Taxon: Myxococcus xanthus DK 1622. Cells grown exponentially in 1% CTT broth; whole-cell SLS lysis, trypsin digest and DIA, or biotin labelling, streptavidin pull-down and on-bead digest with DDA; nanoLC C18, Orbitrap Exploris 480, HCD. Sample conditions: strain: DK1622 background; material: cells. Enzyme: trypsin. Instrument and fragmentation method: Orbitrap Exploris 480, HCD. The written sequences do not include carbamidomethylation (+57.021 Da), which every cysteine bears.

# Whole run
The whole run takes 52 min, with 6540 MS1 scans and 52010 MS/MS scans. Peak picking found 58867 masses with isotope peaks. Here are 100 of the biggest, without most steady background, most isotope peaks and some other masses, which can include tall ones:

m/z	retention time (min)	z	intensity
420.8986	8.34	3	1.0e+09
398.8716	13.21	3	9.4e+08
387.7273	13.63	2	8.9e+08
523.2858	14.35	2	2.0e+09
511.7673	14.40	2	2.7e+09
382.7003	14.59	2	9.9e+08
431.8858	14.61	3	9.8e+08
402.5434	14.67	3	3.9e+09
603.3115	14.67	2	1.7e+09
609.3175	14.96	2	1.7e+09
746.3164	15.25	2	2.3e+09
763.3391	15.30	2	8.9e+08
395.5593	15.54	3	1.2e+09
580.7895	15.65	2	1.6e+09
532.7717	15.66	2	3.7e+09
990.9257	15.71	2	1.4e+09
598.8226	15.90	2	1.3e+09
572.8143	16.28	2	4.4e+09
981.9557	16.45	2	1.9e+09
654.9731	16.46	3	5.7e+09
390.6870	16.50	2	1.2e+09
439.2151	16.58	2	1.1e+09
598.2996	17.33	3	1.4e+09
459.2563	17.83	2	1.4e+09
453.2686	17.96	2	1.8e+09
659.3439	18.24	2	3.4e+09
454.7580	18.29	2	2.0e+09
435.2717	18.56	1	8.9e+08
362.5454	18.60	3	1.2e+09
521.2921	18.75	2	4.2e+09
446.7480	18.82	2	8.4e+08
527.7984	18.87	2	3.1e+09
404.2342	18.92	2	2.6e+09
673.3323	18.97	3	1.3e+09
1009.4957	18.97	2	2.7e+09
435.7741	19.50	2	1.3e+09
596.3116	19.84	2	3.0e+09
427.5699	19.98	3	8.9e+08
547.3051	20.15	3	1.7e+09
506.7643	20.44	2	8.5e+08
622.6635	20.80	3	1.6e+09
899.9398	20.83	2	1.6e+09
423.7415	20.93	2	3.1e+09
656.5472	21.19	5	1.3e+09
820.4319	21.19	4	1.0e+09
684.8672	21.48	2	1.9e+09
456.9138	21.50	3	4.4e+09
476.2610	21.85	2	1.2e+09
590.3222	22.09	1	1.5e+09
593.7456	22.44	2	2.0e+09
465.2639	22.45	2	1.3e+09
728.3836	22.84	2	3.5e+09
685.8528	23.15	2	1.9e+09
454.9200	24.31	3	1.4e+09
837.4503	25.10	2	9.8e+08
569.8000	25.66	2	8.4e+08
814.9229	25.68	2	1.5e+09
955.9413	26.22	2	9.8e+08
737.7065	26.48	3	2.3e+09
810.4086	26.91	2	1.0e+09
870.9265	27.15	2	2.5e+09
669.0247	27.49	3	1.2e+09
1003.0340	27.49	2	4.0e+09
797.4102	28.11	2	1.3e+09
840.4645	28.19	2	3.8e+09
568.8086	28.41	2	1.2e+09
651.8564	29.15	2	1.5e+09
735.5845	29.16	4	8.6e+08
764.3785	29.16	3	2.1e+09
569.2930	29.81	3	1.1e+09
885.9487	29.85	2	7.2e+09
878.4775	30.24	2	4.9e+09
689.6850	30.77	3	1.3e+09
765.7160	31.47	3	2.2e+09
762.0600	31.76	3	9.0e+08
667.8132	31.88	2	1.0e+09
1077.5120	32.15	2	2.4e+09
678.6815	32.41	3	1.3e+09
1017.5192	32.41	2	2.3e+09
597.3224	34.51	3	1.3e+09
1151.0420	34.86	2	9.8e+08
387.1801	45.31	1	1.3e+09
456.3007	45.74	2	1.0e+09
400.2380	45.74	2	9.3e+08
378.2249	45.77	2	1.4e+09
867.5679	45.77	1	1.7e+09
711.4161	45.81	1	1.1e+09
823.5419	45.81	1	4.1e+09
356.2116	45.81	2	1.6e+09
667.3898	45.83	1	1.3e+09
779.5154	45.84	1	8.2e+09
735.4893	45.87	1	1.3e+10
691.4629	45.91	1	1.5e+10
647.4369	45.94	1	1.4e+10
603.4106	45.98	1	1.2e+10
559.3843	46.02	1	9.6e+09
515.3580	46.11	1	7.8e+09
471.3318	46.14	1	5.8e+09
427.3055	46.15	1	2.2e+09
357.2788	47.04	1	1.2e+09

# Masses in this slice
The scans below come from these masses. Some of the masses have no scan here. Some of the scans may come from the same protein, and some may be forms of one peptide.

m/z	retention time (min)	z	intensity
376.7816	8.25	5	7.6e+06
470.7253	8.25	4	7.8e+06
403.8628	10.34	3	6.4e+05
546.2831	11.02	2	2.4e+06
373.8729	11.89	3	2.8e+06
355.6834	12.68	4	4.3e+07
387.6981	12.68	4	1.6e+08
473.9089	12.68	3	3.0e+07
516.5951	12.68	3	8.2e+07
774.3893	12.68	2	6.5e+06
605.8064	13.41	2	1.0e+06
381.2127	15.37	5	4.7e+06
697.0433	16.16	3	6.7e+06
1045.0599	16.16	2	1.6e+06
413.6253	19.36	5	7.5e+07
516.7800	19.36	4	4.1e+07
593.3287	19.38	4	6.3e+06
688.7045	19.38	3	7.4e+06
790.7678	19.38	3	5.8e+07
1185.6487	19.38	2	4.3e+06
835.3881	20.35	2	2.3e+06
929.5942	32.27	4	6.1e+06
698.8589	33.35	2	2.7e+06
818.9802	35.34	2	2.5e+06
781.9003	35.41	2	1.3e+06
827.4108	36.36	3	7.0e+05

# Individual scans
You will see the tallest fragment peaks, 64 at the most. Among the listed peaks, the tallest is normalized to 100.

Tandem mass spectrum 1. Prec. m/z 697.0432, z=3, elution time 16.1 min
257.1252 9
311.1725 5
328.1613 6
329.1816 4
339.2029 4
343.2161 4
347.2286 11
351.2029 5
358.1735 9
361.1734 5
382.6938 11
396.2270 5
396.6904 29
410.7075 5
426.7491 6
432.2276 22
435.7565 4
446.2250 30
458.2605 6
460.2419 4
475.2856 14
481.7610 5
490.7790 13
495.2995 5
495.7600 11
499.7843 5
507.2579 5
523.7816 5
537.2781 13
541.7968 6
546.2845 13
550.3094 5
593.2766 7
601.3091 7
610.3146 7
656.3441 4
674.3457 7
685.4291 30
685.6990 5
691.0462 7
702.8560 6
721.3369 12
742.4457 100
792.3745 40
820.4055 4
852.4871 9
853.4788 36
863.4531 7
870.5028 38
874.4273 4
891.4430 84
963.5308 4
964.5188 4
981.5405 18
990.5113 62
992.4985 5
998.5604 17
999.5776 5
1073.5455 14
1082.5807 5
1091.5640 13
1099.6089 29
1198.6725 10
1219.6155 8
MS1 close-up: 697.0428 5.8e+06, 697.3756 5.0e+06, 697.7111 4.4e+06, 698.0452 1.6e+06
Sequence: AGAQAGHQAVVTQQGPIQVTK - 99%
Protein: NADH-quinone oxidoreductase subunit I (nuoI, Q1D8T0)
Fragment assignments:
257.1252 → QQ internal
311.1725 → VTQ-H2O internal
328.1613 → b4
329.1816 → VTQ internal
339.2029 → PIQ internal
343.2161 → y6^2
347.2286 → y3
358.1735 → TQQ internal
361.1734 → b8^2
396.2270 → QGPI internal
396.6904 → b9^2
426.7491 → y8-H2O^2
435.7565 → y8^2
446.2250 → b10^2
458.2605 → y4-NH3
475.2856 → y4
490.7790 → y9-H2O^2
495.7600 → b11^2
499.7843 → y9^2
537.2781 → b12-H2O^2
541.7968 → y10-NH3^2
546.2845 → b12^2
550.3094 → y10^2
593.2766 → b7
601.3091 → b13-H2O^2
610.3146 → b13^2
674.3457 → b14^2
685.4291 → y6
691.0462 → p-H2O^3
702.8560 → b15^2
721.3369 → b8
742.4457 → y7
792.3745 → b9
852.4871 → y8-H2O
853.4788 → y8-NH3
863.4531 → a10
870.5028 → y8
891.4430 → b10
981.5405 → y9-NH3
990.5113 → b11
998.5604 → y9
1073.5455 → b12-H2O
1082.5807 → y10-NH3
1091.5640 → b12
1099.6089 → y10
1198.6725 → y11
1219.6155 → b13

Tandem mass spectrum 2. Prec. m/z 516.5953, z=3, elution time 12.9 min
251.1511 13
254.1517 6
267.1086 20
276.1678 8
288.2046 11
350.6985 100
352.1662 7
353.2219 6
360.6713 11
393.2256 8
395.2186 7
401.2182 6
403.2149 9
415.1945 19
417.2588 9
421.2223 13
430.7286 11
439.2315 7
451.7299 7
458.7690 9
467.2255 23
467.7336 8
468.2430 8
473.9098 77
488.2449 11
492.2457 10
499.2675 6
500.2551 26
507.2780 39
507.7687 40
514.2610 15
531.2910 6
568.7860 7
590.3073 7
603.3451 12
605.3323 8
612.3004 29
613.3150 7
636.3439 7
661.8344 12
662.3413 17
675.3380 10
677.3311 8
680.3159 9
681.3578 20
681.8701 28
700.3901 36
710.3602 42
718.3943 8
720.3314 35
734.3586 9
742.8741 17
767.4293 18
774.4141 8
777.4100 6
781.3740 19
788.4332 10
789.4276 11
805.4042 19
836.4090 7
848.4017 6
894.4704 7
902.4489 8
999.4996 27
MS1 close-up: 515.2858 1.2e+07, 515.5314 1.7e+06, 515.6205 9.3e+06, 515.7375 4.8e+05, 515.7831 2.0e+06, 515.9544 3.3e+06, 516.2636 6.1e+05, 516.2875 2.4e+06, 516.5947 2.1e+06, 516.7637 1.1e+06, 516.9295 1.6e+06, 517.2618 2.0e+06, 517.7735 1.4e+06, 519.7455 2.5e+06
Sequence: GAPVSHPSDPWNKR - 99%
Protein: NADH-quinone oxidoreductase subunit I (nuoI, Q1D8T0)
Fragment assignments:
350.6985 → y5^2
417.2588 → y3
421.2223 → PVSH internal
451.7299 → y7^2
473.9098 → y12^3
500.2551 → y8^2
568.7860 → y9^2
612.3004 → y10^2
661.8344 → y11^2
662.3413 → y11^2+i
700.3901 → y5
710.3602 → y12^2
902.4489 → y7
999.4996 → y8

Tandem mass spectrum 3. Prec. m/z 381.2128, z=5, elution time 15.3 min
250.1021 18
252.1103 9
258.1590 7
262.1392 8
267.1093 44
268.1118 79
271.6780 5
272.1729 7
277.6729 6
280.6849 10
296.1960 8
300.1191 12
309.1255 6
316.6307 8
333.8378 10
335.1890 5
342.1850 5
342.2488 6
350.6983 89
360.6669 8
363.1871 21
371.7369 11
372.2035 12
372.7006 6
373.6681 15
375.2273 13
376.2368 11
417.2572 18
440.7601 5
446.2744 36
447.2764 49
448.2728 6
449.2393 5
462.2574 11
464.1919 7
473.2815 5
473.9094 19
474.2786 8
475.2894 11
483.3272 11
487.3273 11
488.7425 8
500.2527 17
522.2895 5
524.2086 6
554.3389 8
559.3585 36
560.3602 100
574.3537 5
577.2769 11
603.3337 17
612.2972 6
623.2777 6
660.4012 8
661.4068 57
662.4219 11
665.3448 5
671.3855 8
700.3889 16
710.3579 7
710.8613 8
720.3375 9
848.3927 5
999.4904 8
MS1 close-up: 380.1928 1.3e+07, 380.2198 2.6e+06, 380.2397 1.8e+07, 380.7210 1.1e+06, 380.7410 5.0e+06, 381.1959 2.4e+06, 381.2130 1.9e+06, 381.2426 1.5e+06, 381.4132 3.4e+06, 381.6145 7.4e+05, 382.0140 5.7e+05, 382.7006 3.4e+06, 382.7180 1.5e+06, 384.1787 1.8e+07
Relative to scan 2, this peptide measures about 354.26 Da heavier. The peaks in common include that scan's y3, y5, y5^2, y8, y8^2, y10^2, y12^2 and y12^3.
Sequence: LLKGAPVSHPSDPWNKR - 90%
Protein: NADH-quinone oxidoreductase subunit I (nuoI, Q1D8T0)
Fragment assignments:
300.1191 → PSD internal
333.8378 → y8^3
342.1850 → y5-NH3^2
350.6983 → y5^2
375.2273 → b8-NH3^2
417.2572 → y3
473.9094 → y12^3
483.3272 → b5
500.2527 → y8^2
603.3337 → y4
612.2972 → y10^2
662.4219 → b7-NH3
700.3889 → y5
710.3579 → y12^2
710.8613 → y12^2+i
999.4904 → y8

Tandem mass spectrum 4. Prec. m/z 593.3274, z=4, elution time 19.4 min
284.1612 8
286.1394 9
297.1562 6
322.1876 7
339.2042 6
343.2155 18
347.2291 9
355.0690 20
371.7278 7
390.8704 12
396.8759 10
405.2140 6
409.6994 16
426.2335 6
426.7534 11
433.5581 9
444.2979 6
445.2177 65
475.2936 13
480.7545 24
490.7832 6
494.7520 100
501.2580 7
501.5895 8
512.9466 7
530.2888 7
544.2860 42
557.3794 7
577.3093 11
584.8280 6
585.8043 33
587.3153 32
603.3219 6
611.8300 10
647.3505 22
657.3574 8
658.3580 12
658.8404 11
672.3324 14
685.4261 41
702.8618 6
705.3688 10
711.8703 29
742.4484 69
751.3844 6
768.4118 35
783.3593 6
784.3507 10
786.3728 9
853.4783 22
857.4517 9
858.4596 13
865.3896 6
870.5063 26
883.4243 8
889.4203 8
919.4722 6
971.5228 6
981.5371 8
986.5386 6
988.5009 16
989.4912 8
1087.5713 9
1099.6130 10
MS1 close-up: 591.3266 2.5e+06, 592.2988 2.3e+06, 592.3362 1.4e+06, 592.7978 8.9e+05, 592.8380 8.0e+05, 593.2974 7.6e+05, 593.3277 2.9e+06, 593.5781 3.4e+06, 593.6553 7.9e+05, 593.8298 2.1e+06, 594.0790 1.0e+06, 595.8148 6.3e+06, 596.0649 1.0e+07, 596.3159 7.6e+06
Compared with scan 1, the neutral mass is about 281.17 Da heavier. Recurring here: scan 1's y3, y4, y6, y6^2, y7, y8 and y10.
Sequence: ALPAGAQAGHQAVVTQQGPIQVTK - 90%
Protein: NADH-quinone oxidoreductase subunit I (nuoI, Q1D8T0)
Fragment assignments:
297.1562 → PAGA internal
339.2042 → PIQ internal
343.2155 → y6^2
347.2291 → y3
371.7278 → y7^2
426.7534 → y8-H2O^2
475.2936 → y4
490.7832 → y9-H2O^2
685.4261 → y6
742.4484 → y7
853.4783 → y8-NH3
870.5063 → y8
981.5371 → y9-NH3
1099.6130 → y10

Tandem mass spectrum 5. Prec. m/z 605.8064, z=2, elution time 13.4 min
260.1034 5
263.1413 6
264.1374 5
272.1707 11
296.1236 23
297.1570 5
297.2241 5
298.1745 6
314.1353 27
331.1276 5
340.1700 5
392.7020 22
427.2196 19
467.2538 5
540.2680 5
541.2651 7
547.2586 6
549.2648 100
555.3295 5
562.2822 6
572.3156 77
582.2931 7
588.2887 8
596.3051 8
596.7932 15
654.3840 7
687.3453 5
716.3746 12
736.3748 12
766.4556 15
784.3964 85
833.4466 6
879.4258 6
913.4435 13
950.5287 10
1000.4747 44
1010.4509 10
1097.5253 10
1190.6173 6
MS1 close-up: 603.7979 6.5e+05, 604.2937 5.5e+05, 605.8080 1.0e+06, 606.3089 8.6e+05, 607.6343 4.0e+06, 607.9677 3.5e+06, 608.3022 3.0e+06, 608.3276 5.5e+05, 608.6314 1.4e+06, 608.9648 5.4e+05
Sequence: IPSEPDPATQR - 99%
Protein: Aminopeptidase (MXAN_6822, Q1CXD4)
Fragment assignments:
296.1236 → PSE-H2O internal
298.1745 → b3
314.1353 → PSE internal
392.7020 → y7^2
427.2196 → b4
549.2648 → y10^2
572.3156 → y5
687.3453 → y6
784.3964 → y7
913.4435 → y8
1000.4747 → y9
1097.5253 → y10

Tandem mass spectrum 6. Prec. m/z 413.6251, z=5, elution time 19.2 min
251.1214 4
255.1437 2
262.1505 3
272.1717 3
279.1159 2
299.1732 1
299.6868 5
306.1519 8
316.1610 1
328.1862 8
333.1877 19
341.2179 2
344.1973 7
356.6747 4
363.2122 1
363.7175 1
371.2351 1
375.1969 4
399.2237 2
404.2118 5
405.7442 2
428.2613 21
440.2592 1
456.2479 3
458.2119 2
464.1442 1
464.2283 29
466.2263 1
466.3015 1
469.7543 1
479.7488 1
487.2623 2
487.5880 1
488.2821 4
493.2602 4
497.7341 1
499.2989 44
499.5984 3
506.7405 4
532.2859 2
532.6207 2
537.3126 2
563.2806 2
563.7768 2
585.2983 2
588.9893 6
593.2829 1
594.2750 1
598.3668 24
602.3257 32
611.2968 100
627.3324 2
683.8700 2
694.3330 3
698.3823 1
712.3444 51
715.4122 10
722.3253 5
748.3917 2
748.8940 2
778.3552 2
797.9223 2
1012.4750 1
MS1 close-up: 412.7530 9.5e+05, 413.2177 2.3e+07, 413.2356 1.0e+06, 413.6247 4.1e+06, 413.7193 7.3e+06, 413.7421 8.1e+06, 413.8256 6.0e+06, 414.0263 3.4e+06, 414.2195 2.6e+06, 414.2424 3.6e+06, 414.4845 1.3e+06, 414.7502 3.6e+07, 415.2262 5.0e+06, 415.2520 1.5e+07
Sequence: IGEGLVELKLPHGEHGGHGK - 90%
Protein: NADH-quinone oxidoreductase subunit I (nuoI, Q1D8T0)
Fragment assignments:
456.2479 → y13^3
458.2119 → y9^2
497.7341 → y10-H2O^2
506.7405 → y10^2
532.2859 → y15^3
532.6207 → y15^3+i
563.2806 → y11^2
563.7768 → y11^2+i
588.9893 → y17^3
627.3324 → y12^2
683.8700 → y13^2
698.3823 → b7
748.3917 → y14^2
748.8940 → y14^2+i
778.3552 → y8
797.9223 → y15^2
1012.4750 → y10
Likely interfering peptide: DLVAGVPR (2+, m/z 413.74): y2 272.1717, b3 328.1862, b4 399.2237, y4 428.2613, y5 499.2989, y6 598.3668

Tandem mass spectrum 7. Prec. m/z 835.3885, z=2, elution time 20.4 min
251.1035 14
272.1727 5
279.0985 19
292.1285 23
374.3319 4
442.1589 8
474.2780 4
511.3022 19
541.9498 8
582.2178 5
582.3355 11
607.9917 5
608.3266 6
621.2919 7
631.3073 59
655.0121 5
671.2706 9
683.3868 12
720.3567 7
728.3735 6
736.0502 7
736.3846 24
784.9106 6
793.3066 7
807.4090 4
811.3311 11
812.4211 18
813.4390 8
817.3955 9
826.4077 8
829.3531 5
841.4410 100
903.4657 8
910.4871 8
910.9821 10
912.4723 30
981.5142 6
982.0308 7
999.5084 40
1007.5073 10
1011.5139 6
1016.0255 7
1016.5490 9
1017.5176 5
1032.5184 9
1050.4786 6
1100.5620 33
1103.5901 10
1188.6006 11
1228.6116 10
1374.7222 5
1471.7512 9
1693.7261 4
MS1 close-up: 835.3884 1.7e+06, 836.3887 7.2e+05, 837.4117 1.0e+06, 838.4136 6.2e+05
Sequence: DYYQTSAPIPTEER - 99%
Protein: Proton/peptide symporter family protein (MXAN_2608, Q1D946)
Fragment assignments:
251.1035 → a2
279.0985 → b2
292.1285 → YQ internal
442.1589 → b3
631.3073 → y5
671.2706 → b5
811.3311 → b7-H2O
841.4410 → y7
912.4723 → y8
981.5142 → y9-H2O
999.5084 → y9
1100.5620 → y10
1228.6116 → y11

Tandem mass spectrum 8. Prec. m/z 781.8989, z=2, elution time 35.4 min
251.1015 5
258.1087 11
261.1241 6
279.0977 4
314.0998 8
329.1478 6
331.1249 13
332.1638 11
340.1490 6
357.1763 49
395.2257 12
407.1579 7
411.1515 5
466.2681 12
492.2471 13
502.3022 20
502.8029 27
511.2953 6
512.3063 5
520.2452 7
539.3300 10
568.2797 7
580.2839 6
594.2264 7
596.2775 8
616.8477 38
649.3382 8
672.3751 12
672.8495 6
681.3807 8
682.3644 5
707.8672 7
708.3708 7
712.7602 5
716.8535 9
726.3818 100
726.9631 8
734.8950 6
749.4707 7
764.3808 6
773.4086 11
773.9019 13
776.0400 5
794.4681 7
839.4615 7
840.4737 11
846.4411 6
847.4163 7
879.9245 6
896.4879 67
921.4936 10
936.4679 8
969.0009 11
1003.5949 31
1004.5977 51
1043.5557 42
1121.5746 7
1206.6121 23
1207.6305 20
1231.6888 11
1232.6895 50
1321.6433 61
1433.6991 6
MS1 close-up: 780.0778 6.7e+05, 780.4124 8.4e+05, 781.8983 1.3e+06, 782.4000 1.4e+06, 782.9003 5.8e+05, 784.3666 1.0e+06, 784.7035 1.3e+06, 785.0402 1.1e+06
Sequence: LQDYFGLPYAFTK - 99%
Protein: Aminopeptidase (MXAN_6822, Q1CXD4)
Fragment assignments:
251.1015 → DY-CO internal
261.1241 → PY internal
279.0977 → DY internal
340.1490 → b3-NH3
357.1763 → b3
395.2257 → y3
407.1579 → QDY internal
466.2681 → y4
492.2471 → a4
520.2452 → b4
708.3708 → y6-H2O
716.8535 → y12-NH3^2
726.3818 → y6
839.4615 → y7
896.4879 → y8
1043.5557 → y9
1206.6121 → y10
1321.6433 → y11

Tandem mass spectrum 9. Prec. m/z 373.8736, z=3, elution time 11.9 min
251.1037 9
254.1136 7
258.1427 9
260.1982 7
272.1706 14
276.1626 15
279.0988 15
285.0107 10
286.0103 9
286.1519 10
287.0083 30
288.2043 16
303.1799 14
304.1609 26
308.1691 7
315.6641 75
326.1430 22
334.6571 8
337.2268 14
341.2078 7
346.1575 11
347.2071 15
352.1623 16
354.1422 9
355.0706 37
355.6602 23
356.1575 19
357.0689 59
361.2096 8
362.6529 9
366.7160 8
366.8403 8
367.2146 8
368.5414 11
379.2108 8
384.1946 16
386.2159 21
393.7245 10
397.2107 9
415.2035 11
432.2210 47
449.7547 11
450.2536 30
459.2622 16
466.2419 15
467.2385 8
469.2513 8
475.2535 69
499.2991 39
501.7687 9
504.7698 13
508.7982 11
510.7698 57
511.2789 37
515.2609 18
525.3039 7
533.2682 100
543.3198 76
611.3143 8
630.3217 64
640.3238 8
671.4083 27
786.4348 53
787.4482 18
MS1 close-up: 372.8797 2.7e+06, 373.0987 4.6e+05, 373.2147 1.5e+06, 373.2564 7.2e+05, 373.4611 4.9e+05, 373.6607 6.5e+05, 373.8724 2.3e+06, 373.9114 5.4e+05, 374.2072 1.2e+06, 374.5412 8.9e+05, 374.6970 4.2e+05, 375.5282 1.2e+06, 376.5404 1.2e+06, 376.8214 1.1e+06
Sequence: VAYDKPGLEK - 99%
Protein: Aminopeptidase (MXAN_6822, Q1CXD4)
Fragment assignments:
258.1427 → y2-H2O
393.7245 → y7^2
397.2107 → PGLE internal
466.2419 → y8-H2O^2
475.2535 → y8^2
501.7687 → y9-H2O^2
510.7698 → y9^2
525.3039 → y5-H2O
543.3198 → y5
671.4083 → y6
786.4348 → y7

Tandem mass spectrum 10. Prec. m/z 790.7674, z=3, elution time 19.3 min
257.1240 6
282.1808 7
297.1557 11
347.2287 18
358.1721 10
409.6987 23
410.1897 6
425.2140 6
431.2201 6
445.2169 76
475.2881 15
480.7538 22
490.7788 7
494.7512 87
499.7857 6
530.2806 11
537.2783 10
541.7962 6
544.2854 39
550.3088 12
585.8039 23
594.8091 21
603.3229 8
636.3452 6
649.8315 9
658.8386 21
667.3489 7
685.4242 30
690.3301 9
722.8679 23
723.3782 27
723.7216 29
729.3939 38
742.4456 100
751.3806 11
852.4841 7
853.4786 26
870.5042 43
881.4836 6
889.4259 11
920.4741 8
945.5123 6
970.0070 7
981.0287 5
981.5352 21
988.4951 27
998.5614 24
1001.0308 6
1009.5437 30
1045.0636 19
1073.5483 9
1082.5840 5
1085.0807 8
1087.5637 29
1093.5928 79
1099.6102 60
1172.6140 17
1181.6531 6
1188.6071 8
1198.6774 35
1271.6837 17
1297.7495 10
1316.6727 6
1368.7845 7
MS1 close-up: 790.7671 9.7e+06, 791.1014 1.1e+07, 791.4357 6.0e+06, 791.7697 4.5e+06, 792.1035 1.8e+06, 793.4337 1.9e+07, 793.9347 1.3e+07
Same neutral mass as scan 4, in a different charge state and at about the same time. The peaks in common include that scan's y3, y4, y6, y7, y8 and y10.
Sequence: ALPAGAQAGHQAVVTQQGPIQVTK - 99%
Protein: NADH-quinone oxidoreductase subunit I (nuoI, Q1D8T0)
Fragment assignments:
257.1240 → QQ internal
282.1808 → b3
297.1557 → PAGA internal
347.2287 → y3
358.1721 → TQQ internal
425.2140 → PAGAQ internal
475.2881 → y4
490.7788 → y9-H2O^2
499.7857 → y9^2
537.2783 → b12^2
541.7962 → y10-NH3^2
550.3088 → y10^2
636.3452 → b14^2
685.4242 → y6
729.3939 → y22^3
742.4456 → y7
853.4786 → y8-NH3
870.5042 → y8
881.4836 → y17^2
945.5123 → y18^2
981.0287 → y19^2
981.5352 → y9-NH3
998.5614 → y9
1001.0308 → y20-NH3^2
1009.5437 → y20^2
1045.0636 → y21^2
1073.5483 → b12
1082.5840 → y10-NH3
1085.0807 → y22-NH3^2
1093.5928 → y22^2
1099.6102 → y10
1172.6140 → b13
1181.6531 → y11-NH3
1198.6774 → y11
1271.6837 → b14
1297.7495 → y12
1368.7845 → y13

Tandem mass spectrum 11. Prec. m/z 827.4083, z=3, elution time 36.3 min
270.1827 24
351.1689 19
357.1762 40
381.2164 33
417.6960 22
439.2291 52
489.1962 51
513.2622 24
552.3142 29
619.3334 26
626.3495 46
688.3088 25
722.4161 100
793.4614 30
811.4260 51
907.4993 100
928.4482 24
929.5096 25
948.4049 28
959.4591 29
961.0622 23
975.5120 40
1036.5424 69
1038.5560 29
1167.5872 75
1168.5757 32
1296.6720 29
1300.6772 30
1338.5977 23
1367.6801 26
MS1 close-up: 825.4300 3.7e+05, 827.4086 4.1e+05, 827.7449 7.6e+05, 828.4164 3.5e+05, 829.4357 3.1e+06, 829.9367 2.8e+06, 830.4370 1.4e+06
Sequence: LDQVGIPDFEAGAMENAGLITYR - 90%
Protein: Aminopeptidase (MXAN_6822, Q1CXD4)
Fragment assignments:
270.1827 → VGI internal
357.1762 → b3
439.2291 → y3
489.1962 → PDFE internal
513.2622 → b5
552.3142 → y4
626.3495 → b6
722.4161 → y6
793.4614 → y7
907.4993 → y8
1036.5424 → y9
1167.5872 → y10

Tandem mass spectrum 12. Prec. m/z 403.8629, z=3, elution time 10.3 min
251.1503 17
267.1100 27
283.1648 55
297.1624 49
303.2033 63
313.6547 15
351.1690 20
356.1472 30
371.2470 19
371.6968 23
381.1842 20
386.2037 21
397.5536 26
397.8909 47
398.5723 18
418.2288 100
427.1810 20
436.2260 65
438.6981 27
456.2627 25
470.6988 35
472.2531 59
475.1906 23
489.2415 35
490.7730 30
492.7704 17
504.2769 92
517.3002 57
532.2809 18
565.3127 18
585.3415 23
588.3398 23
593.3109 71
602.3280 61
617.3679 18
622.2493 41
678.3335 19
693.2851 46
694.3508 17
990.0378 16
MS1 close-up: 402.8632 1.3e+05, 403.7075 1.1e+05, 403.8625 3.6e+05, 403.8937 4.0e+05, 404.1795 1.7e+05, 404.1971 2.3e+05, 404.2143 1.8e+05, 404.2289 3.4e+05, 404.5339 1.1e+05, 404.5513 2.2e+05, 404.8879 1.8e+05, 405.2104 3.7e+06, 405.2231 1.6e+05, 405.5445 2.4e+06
Sequence: EHPEEAVDGVK - 99%
Protein: Proton/peptide symporter family protein (MXAN_2608, Q1D946)
Fragment assignments:
267.1100 → b2
303.2033 → y3
356.1472 → PEE internal
418.2288 → y4
427.1810 → PEEA internal
475.1906 → b4-H2O
517.3002 → y5
588.3398 → y6
622.2493 → b5
693.2851 → b6

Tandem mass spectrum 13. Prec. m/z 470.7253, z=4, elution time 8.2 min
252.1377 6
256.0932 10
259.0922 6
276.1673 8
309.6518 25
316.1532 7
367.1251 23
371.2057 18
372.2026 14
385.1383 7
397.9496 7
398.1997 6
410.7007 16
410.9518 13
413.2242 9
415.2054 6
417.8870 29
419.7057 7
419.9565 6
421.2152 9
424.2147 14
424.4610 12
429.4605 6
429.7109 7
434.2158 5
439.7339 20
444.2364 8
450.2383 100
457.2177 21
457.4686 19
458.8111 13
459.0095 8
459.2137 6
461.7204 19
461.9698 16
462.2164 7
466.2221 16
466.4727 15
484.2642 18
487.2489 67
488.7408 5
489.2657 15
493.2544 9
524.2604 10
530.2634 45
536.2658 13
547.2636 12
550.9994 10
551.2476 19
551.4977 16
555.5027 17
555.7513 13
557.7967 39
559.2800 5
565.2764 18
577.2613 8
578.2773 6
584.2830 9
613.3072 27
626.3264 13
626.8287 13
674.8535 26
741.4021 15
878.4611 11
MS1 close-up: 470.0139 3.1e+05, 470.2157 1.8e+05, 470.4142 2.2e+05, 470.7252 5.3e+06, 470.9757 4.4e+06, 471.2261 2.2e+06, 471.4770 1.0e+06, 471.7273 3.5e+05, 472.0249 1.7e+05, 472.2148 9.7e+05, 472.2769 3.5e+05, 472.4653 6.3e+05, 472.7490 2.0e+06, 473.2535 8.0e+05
Sequence: EGSEEPHHVHKEAHTR - 99%
Protein: NADH-quinone oxidoreductase subunit I (nuoI, Q1D8T0)
Fragment assignments:
256.0932 → b3-H2O
259.0922 → EE internal
276.1673 → y2
371.2057 → y6^2
372.2026 → y9^3
385.1383 → b4-H2O
413.2242 → y3
417.8870 → y10^3
439.7339 → y7^2
450.2383 → y11^3
466.4727 → p-NH3^4
484.2642 → y4
489.2657 → y8^2
493.2544 → y12^3
536.2658 → y13^3
557.7967 → y9^2
565.2764 → y14^3
584.2830 → y15^3
613.3072 → y5
626.3264 → y10^2
626.8287 → y10^2+i
674.8535 → y11^2
741.4021 → y6
878.4611 → y7

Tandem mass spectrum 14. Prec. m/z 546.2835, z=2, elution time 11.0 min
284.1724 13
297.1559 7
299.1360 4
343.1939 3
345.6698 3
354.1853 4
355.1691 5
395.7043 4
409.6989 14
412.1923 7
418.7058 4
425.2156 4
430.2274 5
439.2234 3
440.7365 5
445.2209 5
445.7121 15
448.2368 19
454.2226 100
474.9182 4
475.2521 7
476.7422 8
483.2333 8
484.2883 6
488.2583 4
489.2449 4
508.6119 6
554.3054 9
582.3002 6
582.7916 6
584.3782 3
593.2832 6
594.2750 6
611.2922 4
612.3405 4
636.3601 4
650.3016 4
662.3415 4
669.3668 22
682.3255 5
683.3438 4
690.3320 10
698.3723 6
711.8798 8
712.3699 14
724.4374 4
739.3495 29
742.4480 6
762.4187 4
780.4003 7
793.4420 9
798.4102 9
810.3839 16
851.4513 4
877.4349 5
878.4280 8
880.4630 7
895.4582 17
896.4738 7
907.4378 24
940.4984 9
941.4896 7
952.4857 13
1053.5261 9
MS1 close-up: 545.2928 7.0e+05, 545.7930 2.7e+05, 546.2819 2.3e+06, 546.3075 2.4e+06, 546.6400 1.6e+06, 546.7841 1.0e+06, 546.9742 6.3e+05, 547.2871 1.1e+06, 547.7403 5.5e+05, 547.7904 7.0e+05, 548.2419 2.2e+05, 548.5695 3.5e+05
Sequence: ALPAGAQAGHQA - 99%
Protein: NADH-quinone oxidoreductase subunit I (nuoI, Q1D8T0)
Fragment assignments:
297.1559 → PAGA internal
355.1691 → y3
412.1923 → y4
425.2156 → PAGAQ internal
445.7121 → y10-NH3^2
454.2226 → y10^2
483.2333 → y5
611.2922 → y6
682.3255 → y7
739.3495 → y8
810.3839 → y9
907.4378 → y10

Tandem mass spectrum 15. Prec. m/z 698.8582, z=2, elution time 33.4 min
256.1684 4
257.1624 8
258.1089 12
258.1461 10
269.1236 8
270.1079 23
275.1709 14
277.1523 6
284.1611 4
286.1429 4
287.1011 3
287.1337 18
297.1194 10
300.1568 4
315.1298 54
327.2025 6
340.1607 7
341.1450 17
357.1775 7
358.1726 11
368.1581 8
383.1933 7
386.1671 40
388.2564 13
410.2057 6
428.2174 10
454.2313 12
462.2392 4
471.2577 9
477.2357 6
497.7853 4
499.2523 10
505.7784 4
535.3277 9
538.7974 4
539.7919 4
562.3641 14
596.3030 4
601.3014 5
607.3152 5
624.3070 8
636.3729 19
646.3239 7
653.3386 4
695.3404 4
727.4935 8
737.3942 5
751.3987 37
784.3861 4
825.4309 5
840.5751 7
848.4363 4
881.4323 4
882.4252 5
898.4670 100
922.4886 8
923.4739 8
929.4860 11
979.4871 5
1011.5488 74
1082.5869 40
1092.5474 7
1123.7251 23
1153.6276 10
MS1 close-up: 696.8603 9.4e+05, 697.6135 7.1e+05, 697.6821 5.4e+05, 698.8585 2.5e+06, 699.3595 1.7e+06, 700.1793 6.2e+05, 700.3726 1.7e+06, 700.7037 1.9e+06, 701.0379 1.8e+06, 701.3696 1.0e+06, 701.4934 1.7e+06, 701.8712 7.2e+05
Sequence: AGDAALFDTFLQK - 99%
Protein: Aminopeptidase (MXAN_6822, Q1CXD4)
Fragment assignments:
257.1624 → y2-H2O
258.1089 → DAA internal
258.1461 → y2-NH3
275.1709 → y2
287.1337 → a4
297.1194 → b4-H2O
315.1298 → b4
358.1726 → a5
368.1581 → b5-H2O
386.1671 → b5
388.2564 → y3
471.2577 → a6
477.2357 → LFDT internal
499.2523 → b6
535.3277 → y4
636.3729 → y5
646.3239 → b7
751.3987 → y6
881.4323 → y7-NH3
898.4670 → y7
1011.5488 → y8
1082.5869 → y9
1153.6276 → y10

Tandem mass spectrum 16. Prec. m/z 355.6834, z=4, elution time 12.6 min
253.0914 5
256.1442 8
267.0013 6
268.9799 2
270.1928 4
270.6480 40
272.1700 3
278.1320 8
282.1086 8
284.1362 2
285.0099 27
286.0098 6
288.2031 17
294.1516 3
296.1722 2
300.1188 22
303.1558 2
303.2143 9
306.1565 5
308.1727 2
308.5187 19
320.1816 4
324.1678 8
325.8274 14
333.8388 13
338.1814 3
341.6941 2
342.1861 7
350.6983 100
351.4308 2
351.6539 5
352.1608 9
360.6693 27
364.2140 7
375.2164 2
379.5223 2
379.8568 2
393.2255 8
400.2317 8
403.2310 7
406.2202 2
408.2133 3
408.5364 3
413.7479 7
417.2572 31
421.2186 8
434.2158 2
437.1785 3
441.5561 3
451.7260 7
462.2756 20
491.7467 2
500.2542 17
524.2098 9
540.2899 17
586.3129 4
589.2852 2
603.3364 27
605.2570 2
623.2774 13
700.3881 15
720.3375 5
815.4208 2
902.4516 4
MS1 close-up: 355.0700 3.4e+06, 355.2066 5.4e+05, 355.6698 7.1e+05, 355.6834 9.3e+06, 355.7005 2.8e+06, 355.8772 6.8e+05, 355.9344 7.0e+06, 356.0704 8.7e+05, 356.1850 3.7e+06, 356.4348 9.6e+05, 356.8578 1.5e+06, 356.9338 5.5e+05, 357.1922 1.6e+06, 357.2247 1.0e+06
Compared with scan 2, the neutral mass is about 128.06 Da lighter. The two peak together, so the shorter may have broken off the longer in the ion source. Shared peaks include scan 2's y3, y5, y5^2, y7, y7^2 and y8^2.
Sequence: PVSHPSDPWNKR - 99%
Protein: NADH-quinone oxidoreductase subunit I (nuoI, Q1D8T0)
Fragment assignments:
282.1086 → PSD-H2O internal
294.1516 → b6-H2O^2
300.1188 → PSD internal
303.1558 → b6^2
303.2143 → y2
306.1565 → VSH-H2O internal
324.1678 → VSH internal
333.8388 → y8^3
342.1861 → y5-NH3^2
350.6983 → y5^2
351.4308 → p-NH3^4
360.6693 → b7^2
379.5223 → y9^3
379.8568 → y9^3+i
393.2255 → a4
400.2317 → y3-NH3
408.2133 → y6^2
408.5364 → y10^3
417.2572 → y3
421.2186 → b4
437.1785 → HPSD internal
441.5561 → y11^3
451.7260 → y7^2
491.7467 → y8-NH3^2
500.2542 → y8^2
586.3129 → y4-NH3
603.3364 → y4
700.3881 → y5
720.3375 → b7
815.4208 → y6
902.4516 → y7

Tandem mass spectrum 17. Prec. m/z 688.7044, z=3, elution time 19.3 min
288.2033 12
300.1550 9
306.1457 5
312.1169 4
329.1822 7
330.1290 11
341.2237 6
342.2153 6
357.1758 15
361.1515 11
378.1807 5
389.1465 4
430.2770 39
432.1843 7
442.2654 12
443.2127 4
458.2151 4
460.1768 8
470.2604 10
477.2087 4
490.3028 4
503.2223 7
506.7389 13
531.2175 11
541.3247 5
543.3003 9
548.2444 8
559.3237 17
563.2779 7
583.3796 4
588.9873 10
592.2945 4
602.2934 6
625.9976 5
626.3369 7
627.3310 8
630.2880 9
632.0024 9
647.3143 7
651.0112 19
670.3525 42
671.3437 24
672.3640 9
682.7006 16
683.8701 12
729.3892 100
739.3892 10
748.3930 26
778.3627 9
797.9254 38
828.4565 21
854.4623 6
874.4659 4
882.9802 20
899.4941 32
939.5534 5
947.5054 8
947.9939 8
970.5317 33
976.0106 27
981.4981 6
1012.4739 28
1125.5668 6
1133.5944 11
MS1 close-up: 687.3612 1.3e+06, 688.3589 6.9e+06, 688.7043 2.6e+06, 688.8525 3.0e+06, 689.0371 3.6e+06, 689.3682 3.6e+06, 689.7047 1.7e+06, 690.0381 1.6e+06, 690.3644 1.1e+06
The same neutral mass as scan 6, at another charge and at about the same time. Recurring here: that scan's y10, y10^2, y11^2, y12^2, y13^2, y14^2, y15^2 and y17^3.
Sequence: IGEGLVELKLPHGEHGGHGK - 99%
Protein: NADH-quinone oxidoreductase subunit I (nuoI, Q1D8T0)
Fragment assignments:
300.1550 → b3
329.1822 → a4
357.1758 → b4
442.2654 → a5
458.2151 → y9^2
470.2604 → b5
506.7389 → y10^2
563.2779 → y11^2
588.9873 → y17^3
592.2945 → y6
627.3310 → y12^2
632.0024 → y18^3
651.0112 → y19^3
682.7006 → p-H2O^3
683.8701 → y13^2
739.3892 → y14-H2O^2
748.3930 → y14^2
778.3627 → y8
797.9254 → y15^2
854.4623 → y16^2
874.4659 → y17-NH3^2
882.9802 → y17^2
939.5534 → b9
947.5054 → y18^2
976.0106 → y19^2
1012.4739 → y10
1125.5668 → y11

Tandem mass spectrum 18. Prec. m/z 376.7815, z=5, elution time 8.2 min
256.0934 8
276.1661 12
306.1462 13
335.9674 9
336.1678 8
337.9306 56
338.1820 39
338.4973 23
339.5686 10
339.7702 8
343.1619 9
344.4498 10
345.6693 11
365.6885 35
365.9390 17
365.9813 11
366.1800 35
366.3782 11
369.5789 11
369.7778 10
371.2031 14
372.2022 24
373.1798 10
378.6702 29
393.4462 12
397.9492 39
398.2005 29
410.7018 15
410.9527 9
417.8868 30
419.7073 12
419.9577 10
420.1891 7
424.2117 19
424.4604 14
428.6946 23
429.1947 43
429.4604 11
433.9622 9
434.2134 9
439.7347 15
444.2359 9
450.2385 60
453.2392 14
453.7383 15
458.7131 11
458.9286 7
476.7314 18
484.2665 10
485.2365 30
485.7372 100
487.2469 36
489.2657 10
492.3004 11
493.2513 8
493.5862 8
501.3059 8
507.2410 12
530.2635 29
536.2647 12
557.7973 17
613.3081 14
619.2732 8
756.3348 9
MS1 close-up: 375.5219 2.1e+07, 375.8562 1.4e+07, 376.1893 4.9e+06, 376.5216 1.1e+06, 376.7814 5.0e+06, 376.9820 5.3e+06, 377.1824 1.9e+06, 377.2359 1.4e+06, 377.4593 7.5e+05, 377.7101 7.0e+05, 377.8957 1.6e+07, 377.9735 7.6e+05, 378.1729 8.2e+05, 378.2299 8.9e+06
The same neutral mass as scan 13, in a different charge state and at about the same time. Recurring here: scan 13's y7^2, y8^2, y9^2, y9^3, y10^3, y11^3, y12^3 and y13^3.
Sequence: EGSEEPHHVHKEAHTR - 99%
Protein: NADH-quinone oxidoreductase subunit I (nuoI, Q1D8T0)
Fragment assignments:
256.0934 → b3-H2O
276.1661 → y2
339.5686 → y14^5
339.7702 → y14^5+i
371.2031 → y6^2
372.2022 → y9^3
373.1798 → p-H2O^5
417.8868 → y10^3
439.7347 → y7^2
450.2385 → y11^3
484.2665 → y4
489.2657 → y8^2
493.2513 → y12^3
493.5862 → y12^3+i
536.2647 → y13^3
557.7973 → y9^2
613.3081 → y5

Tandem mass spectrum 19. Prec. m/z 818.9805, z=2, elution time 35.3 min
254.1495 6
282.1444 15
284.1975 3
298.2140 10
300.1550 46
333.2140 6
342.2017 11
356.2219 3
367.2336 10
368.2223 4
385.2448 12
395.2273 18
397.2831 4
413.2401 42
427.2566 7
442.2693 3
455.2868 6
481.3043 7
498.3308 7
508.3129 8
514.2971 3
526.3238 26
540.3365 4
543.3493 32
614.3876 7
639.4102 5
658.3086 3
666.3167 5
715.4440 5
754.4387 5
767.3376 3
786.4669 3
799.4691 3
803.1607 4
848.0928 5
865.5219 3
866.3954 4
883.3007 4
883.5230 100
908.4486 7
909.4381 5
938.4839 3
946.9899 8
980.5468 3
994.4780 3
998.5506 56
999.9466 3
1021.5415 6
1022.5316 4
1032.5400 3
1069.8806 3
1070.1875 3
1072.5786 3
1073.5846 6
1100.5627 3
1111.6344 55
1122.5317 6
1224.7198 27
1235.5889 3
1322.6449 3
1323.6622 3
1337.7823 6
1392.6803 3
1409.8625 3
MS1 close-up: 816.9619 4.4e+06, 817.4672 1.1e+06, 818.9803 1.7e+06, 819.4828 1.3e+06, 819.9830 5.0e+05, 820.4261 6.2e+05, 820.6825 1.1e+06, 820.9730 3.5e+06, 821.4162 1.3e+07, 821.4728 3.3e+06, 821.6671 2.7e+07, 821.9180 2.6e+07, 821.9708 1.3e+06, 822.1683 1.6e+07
Sequence: EVALLLDPATAPLSVK - 99%
Protein: Aminopeptidase (MXAN_6822, Q1CXD4)
Fragment assignments:
282.1444 → b3-H2O
284.1975 → VAL internal
298.2140 → ALL internal
300.1550 → b3
333.2140 → y3
342.2017 → LLD internal
385.2448 → a4
395.2273 → b4-H2O
397.2831 → VALL internal
413.2401 → b4
442.2693 → y9^2
455.2868 → LLLD internal
498.3308 → a5
508.3129 → b5-H2O
526.3238 → b5
543.3493 → y5
614.3876 → y6
639.4102 → b6
715.4440 → y7
754.4387 → b7
786.4669 → y8
865.5219 → y9-H2O
883.5230 → y9
980.5468 → y10-H2O
998.5506 → y10
1111.6344 → y11
1224.7198 → y12

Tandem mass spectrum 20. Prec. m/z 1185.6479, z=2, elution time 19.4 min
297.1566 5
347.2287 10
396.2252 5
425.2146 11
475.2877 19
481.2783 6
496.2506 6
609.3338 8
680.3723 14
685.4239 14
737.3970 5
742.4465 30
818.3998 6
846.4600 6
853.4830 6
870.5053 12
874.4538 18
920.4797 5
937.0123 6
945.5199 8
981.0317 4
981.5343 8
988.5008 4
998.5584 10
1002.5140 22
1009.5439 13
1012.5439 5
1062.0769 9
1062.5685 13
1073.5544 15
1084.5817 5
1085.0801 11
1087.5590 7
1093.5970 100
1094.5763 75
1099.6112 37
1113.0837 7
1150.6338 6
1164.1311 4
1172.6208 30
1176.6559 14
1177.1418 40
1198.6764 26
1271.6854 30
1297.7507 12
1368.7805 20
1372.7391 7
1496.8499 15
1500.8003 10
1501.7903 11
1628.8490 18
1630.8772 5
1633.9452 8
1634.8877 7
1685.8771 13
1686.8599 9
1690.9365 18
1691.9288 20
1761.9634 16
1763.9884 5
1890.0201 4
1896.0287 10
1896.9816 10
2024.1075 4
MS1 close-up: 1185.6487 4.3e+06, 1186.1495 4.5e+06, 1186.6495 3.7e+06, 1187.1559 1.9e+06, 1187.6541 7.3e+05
Same neutral mass as scan 4, at another charge and at about the same time. Shared peaks include that scan's y3, y4, y6, y7, y8 and y10.
Sequence: ALPAGAQAGHQAVVTQQGPIQVTK - 99%
Protein: NADH-quinone oxidoreductase subunit I (nuoI, Q1D8T0)
Fragment assignments:
297.1566 → PAGA internal
347.2287 → y3
396.2252 → QGPI internal
425.2146 → PAGAQ internal
475.2877 → y4
481.2783 → b6
496.2506 → PAGAQA internal
609.3338 → b7
680.3723 → b8
685.4239 → y6
737.3970 → b9
742.4465 → y7
846.4600 → a10
853.4830 → y8-NH3
870.5053 → y8
874.4538 → b10
937.0123 → y18-NH3^2
945.5199 → y18^2
981.0317 → y19^2
981.5343 → y9-NH3
998.5584 → y9
1002.5140 → b11
1009.5439 → y20^2
1012.5439 → b21^2
1062.0769 → b22^2
1073.5544 → b12
1084.5817 → y22-H2O^2
1085.0801 → y22-NH3^2
1093.5970 → y22^2
1099.6112 → y10
1172.6208 → b13
1176.6559 → p-H2O^2
1177.1418 → p-NH3^2
1198.6764 → y11
1271.6854 → b14
1297.7507 → y12
1368.7805 → y13
1372.7391 → b15
1496.8499 → y14
1500.8003 → b16
1628.8490 → b17
1685.8771 → b18
1690.9365 → y16
1691.9288 → y16+i
1761.9634 → y17
1890.0201 → y18
1896.0287 → b20

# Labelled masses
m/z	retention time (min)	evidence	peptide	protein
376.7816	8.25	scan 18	EGSEEPHHVHKEAHTR	nuoI
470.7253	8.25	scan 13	EGSEEPHHVHKEAHTR	nuoI
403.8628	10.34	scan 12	EHPEEAVDGVK	Proton/peptide symporter family protein (Q1D946)
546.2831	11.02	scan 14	ALPAGAQAGHQA	nuoI
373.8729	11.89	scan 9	VAYDKPGLEK	Aminopeptidase (Q1CXD4)
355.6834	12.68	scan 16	PVSHPSDPWNKR	nuoI
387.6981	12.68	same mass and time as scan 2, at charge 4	GAPVSHPSDPWNKR	nuoI
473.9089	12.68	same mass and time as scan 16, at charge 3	PVSHPSDPWNKR	nuoI
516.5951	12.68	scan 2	GAPVSHPSDPWNKR	nuoI
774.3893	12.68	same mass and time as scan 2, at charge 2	GAPVSHPSDPWNKR	nuoI
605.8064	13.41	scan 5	IPSEPDPATQR	Aminopeptidase (Q1CXD4)
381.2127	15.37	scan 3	LLKGAPVSHPSDPWNKR	nuoI
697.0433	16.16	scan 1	AGAQAGHQAVVTQQGPIQVTK	nuoI
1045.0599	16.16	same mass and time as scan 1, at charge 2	AGAQAGHQAVVTQQGPIQVTK	nuoI
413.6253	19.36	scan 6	IGEGLVELKLPHGEHGGHGK	nuoI
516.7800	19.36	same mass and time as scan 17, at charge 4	IGEGLVELKLPHGEHGGHGK	nuoI
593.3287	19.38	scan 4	ALPAGAQAGHQAVVTQQGPIQVTK	nuoI
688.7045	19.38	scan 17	IGEGLVELKLPHGEHGGHGK	nuoI
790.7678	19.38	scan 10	ALPAGAQAGHQAVVTQQGPIQVTK	nuoI
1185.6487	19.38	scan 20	ALPAGAQAGHQAVVTQQGPIQVTK	nuoI
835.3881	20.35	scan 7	DYYQTSAPIPTEER	Proton/peptide symporter family protein (Q1D946)
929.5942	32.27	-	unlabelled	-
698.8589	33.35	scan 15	AGDAALFDTFLQK	Aminopeptidase (Q1CXD4)
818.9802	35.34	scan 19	EVALLLDPATAPLSVK	Aminopeptidase (Q1CXD4)
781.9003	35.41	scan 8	LQDYFGLPYAFTK	Aminopeptidase (Q1CXD4)
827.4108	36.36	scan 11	LDQVGIPDFEAGAMENAGLITYR	Aminopeptidase (Q1CXD4)

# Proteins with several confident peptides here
- Scans 1, 2, 3, 4, 6, 10, 13, 14, 16, 17, 18 and 20: 8 peptides of NADH-quinone oxidoreductase subunit I (nuoI, Q1D8T0). These scans cover residues 175-251 of its 254 residues.
- Scans 5, 8, 9, 11, 15 and 19: 6 peptides of Aminopeptidase (MXAN_6822, Q1CXD4). These scans cover residues 237-288, 529-538 and 692-715 of its 850 residues.
- Scans 7 and 12: 2 peptides of Proton/peptide symporter family protein (MXAN_2608, Q1D946). These scans cover residues 243-253 and 458-471 of its 484 residues.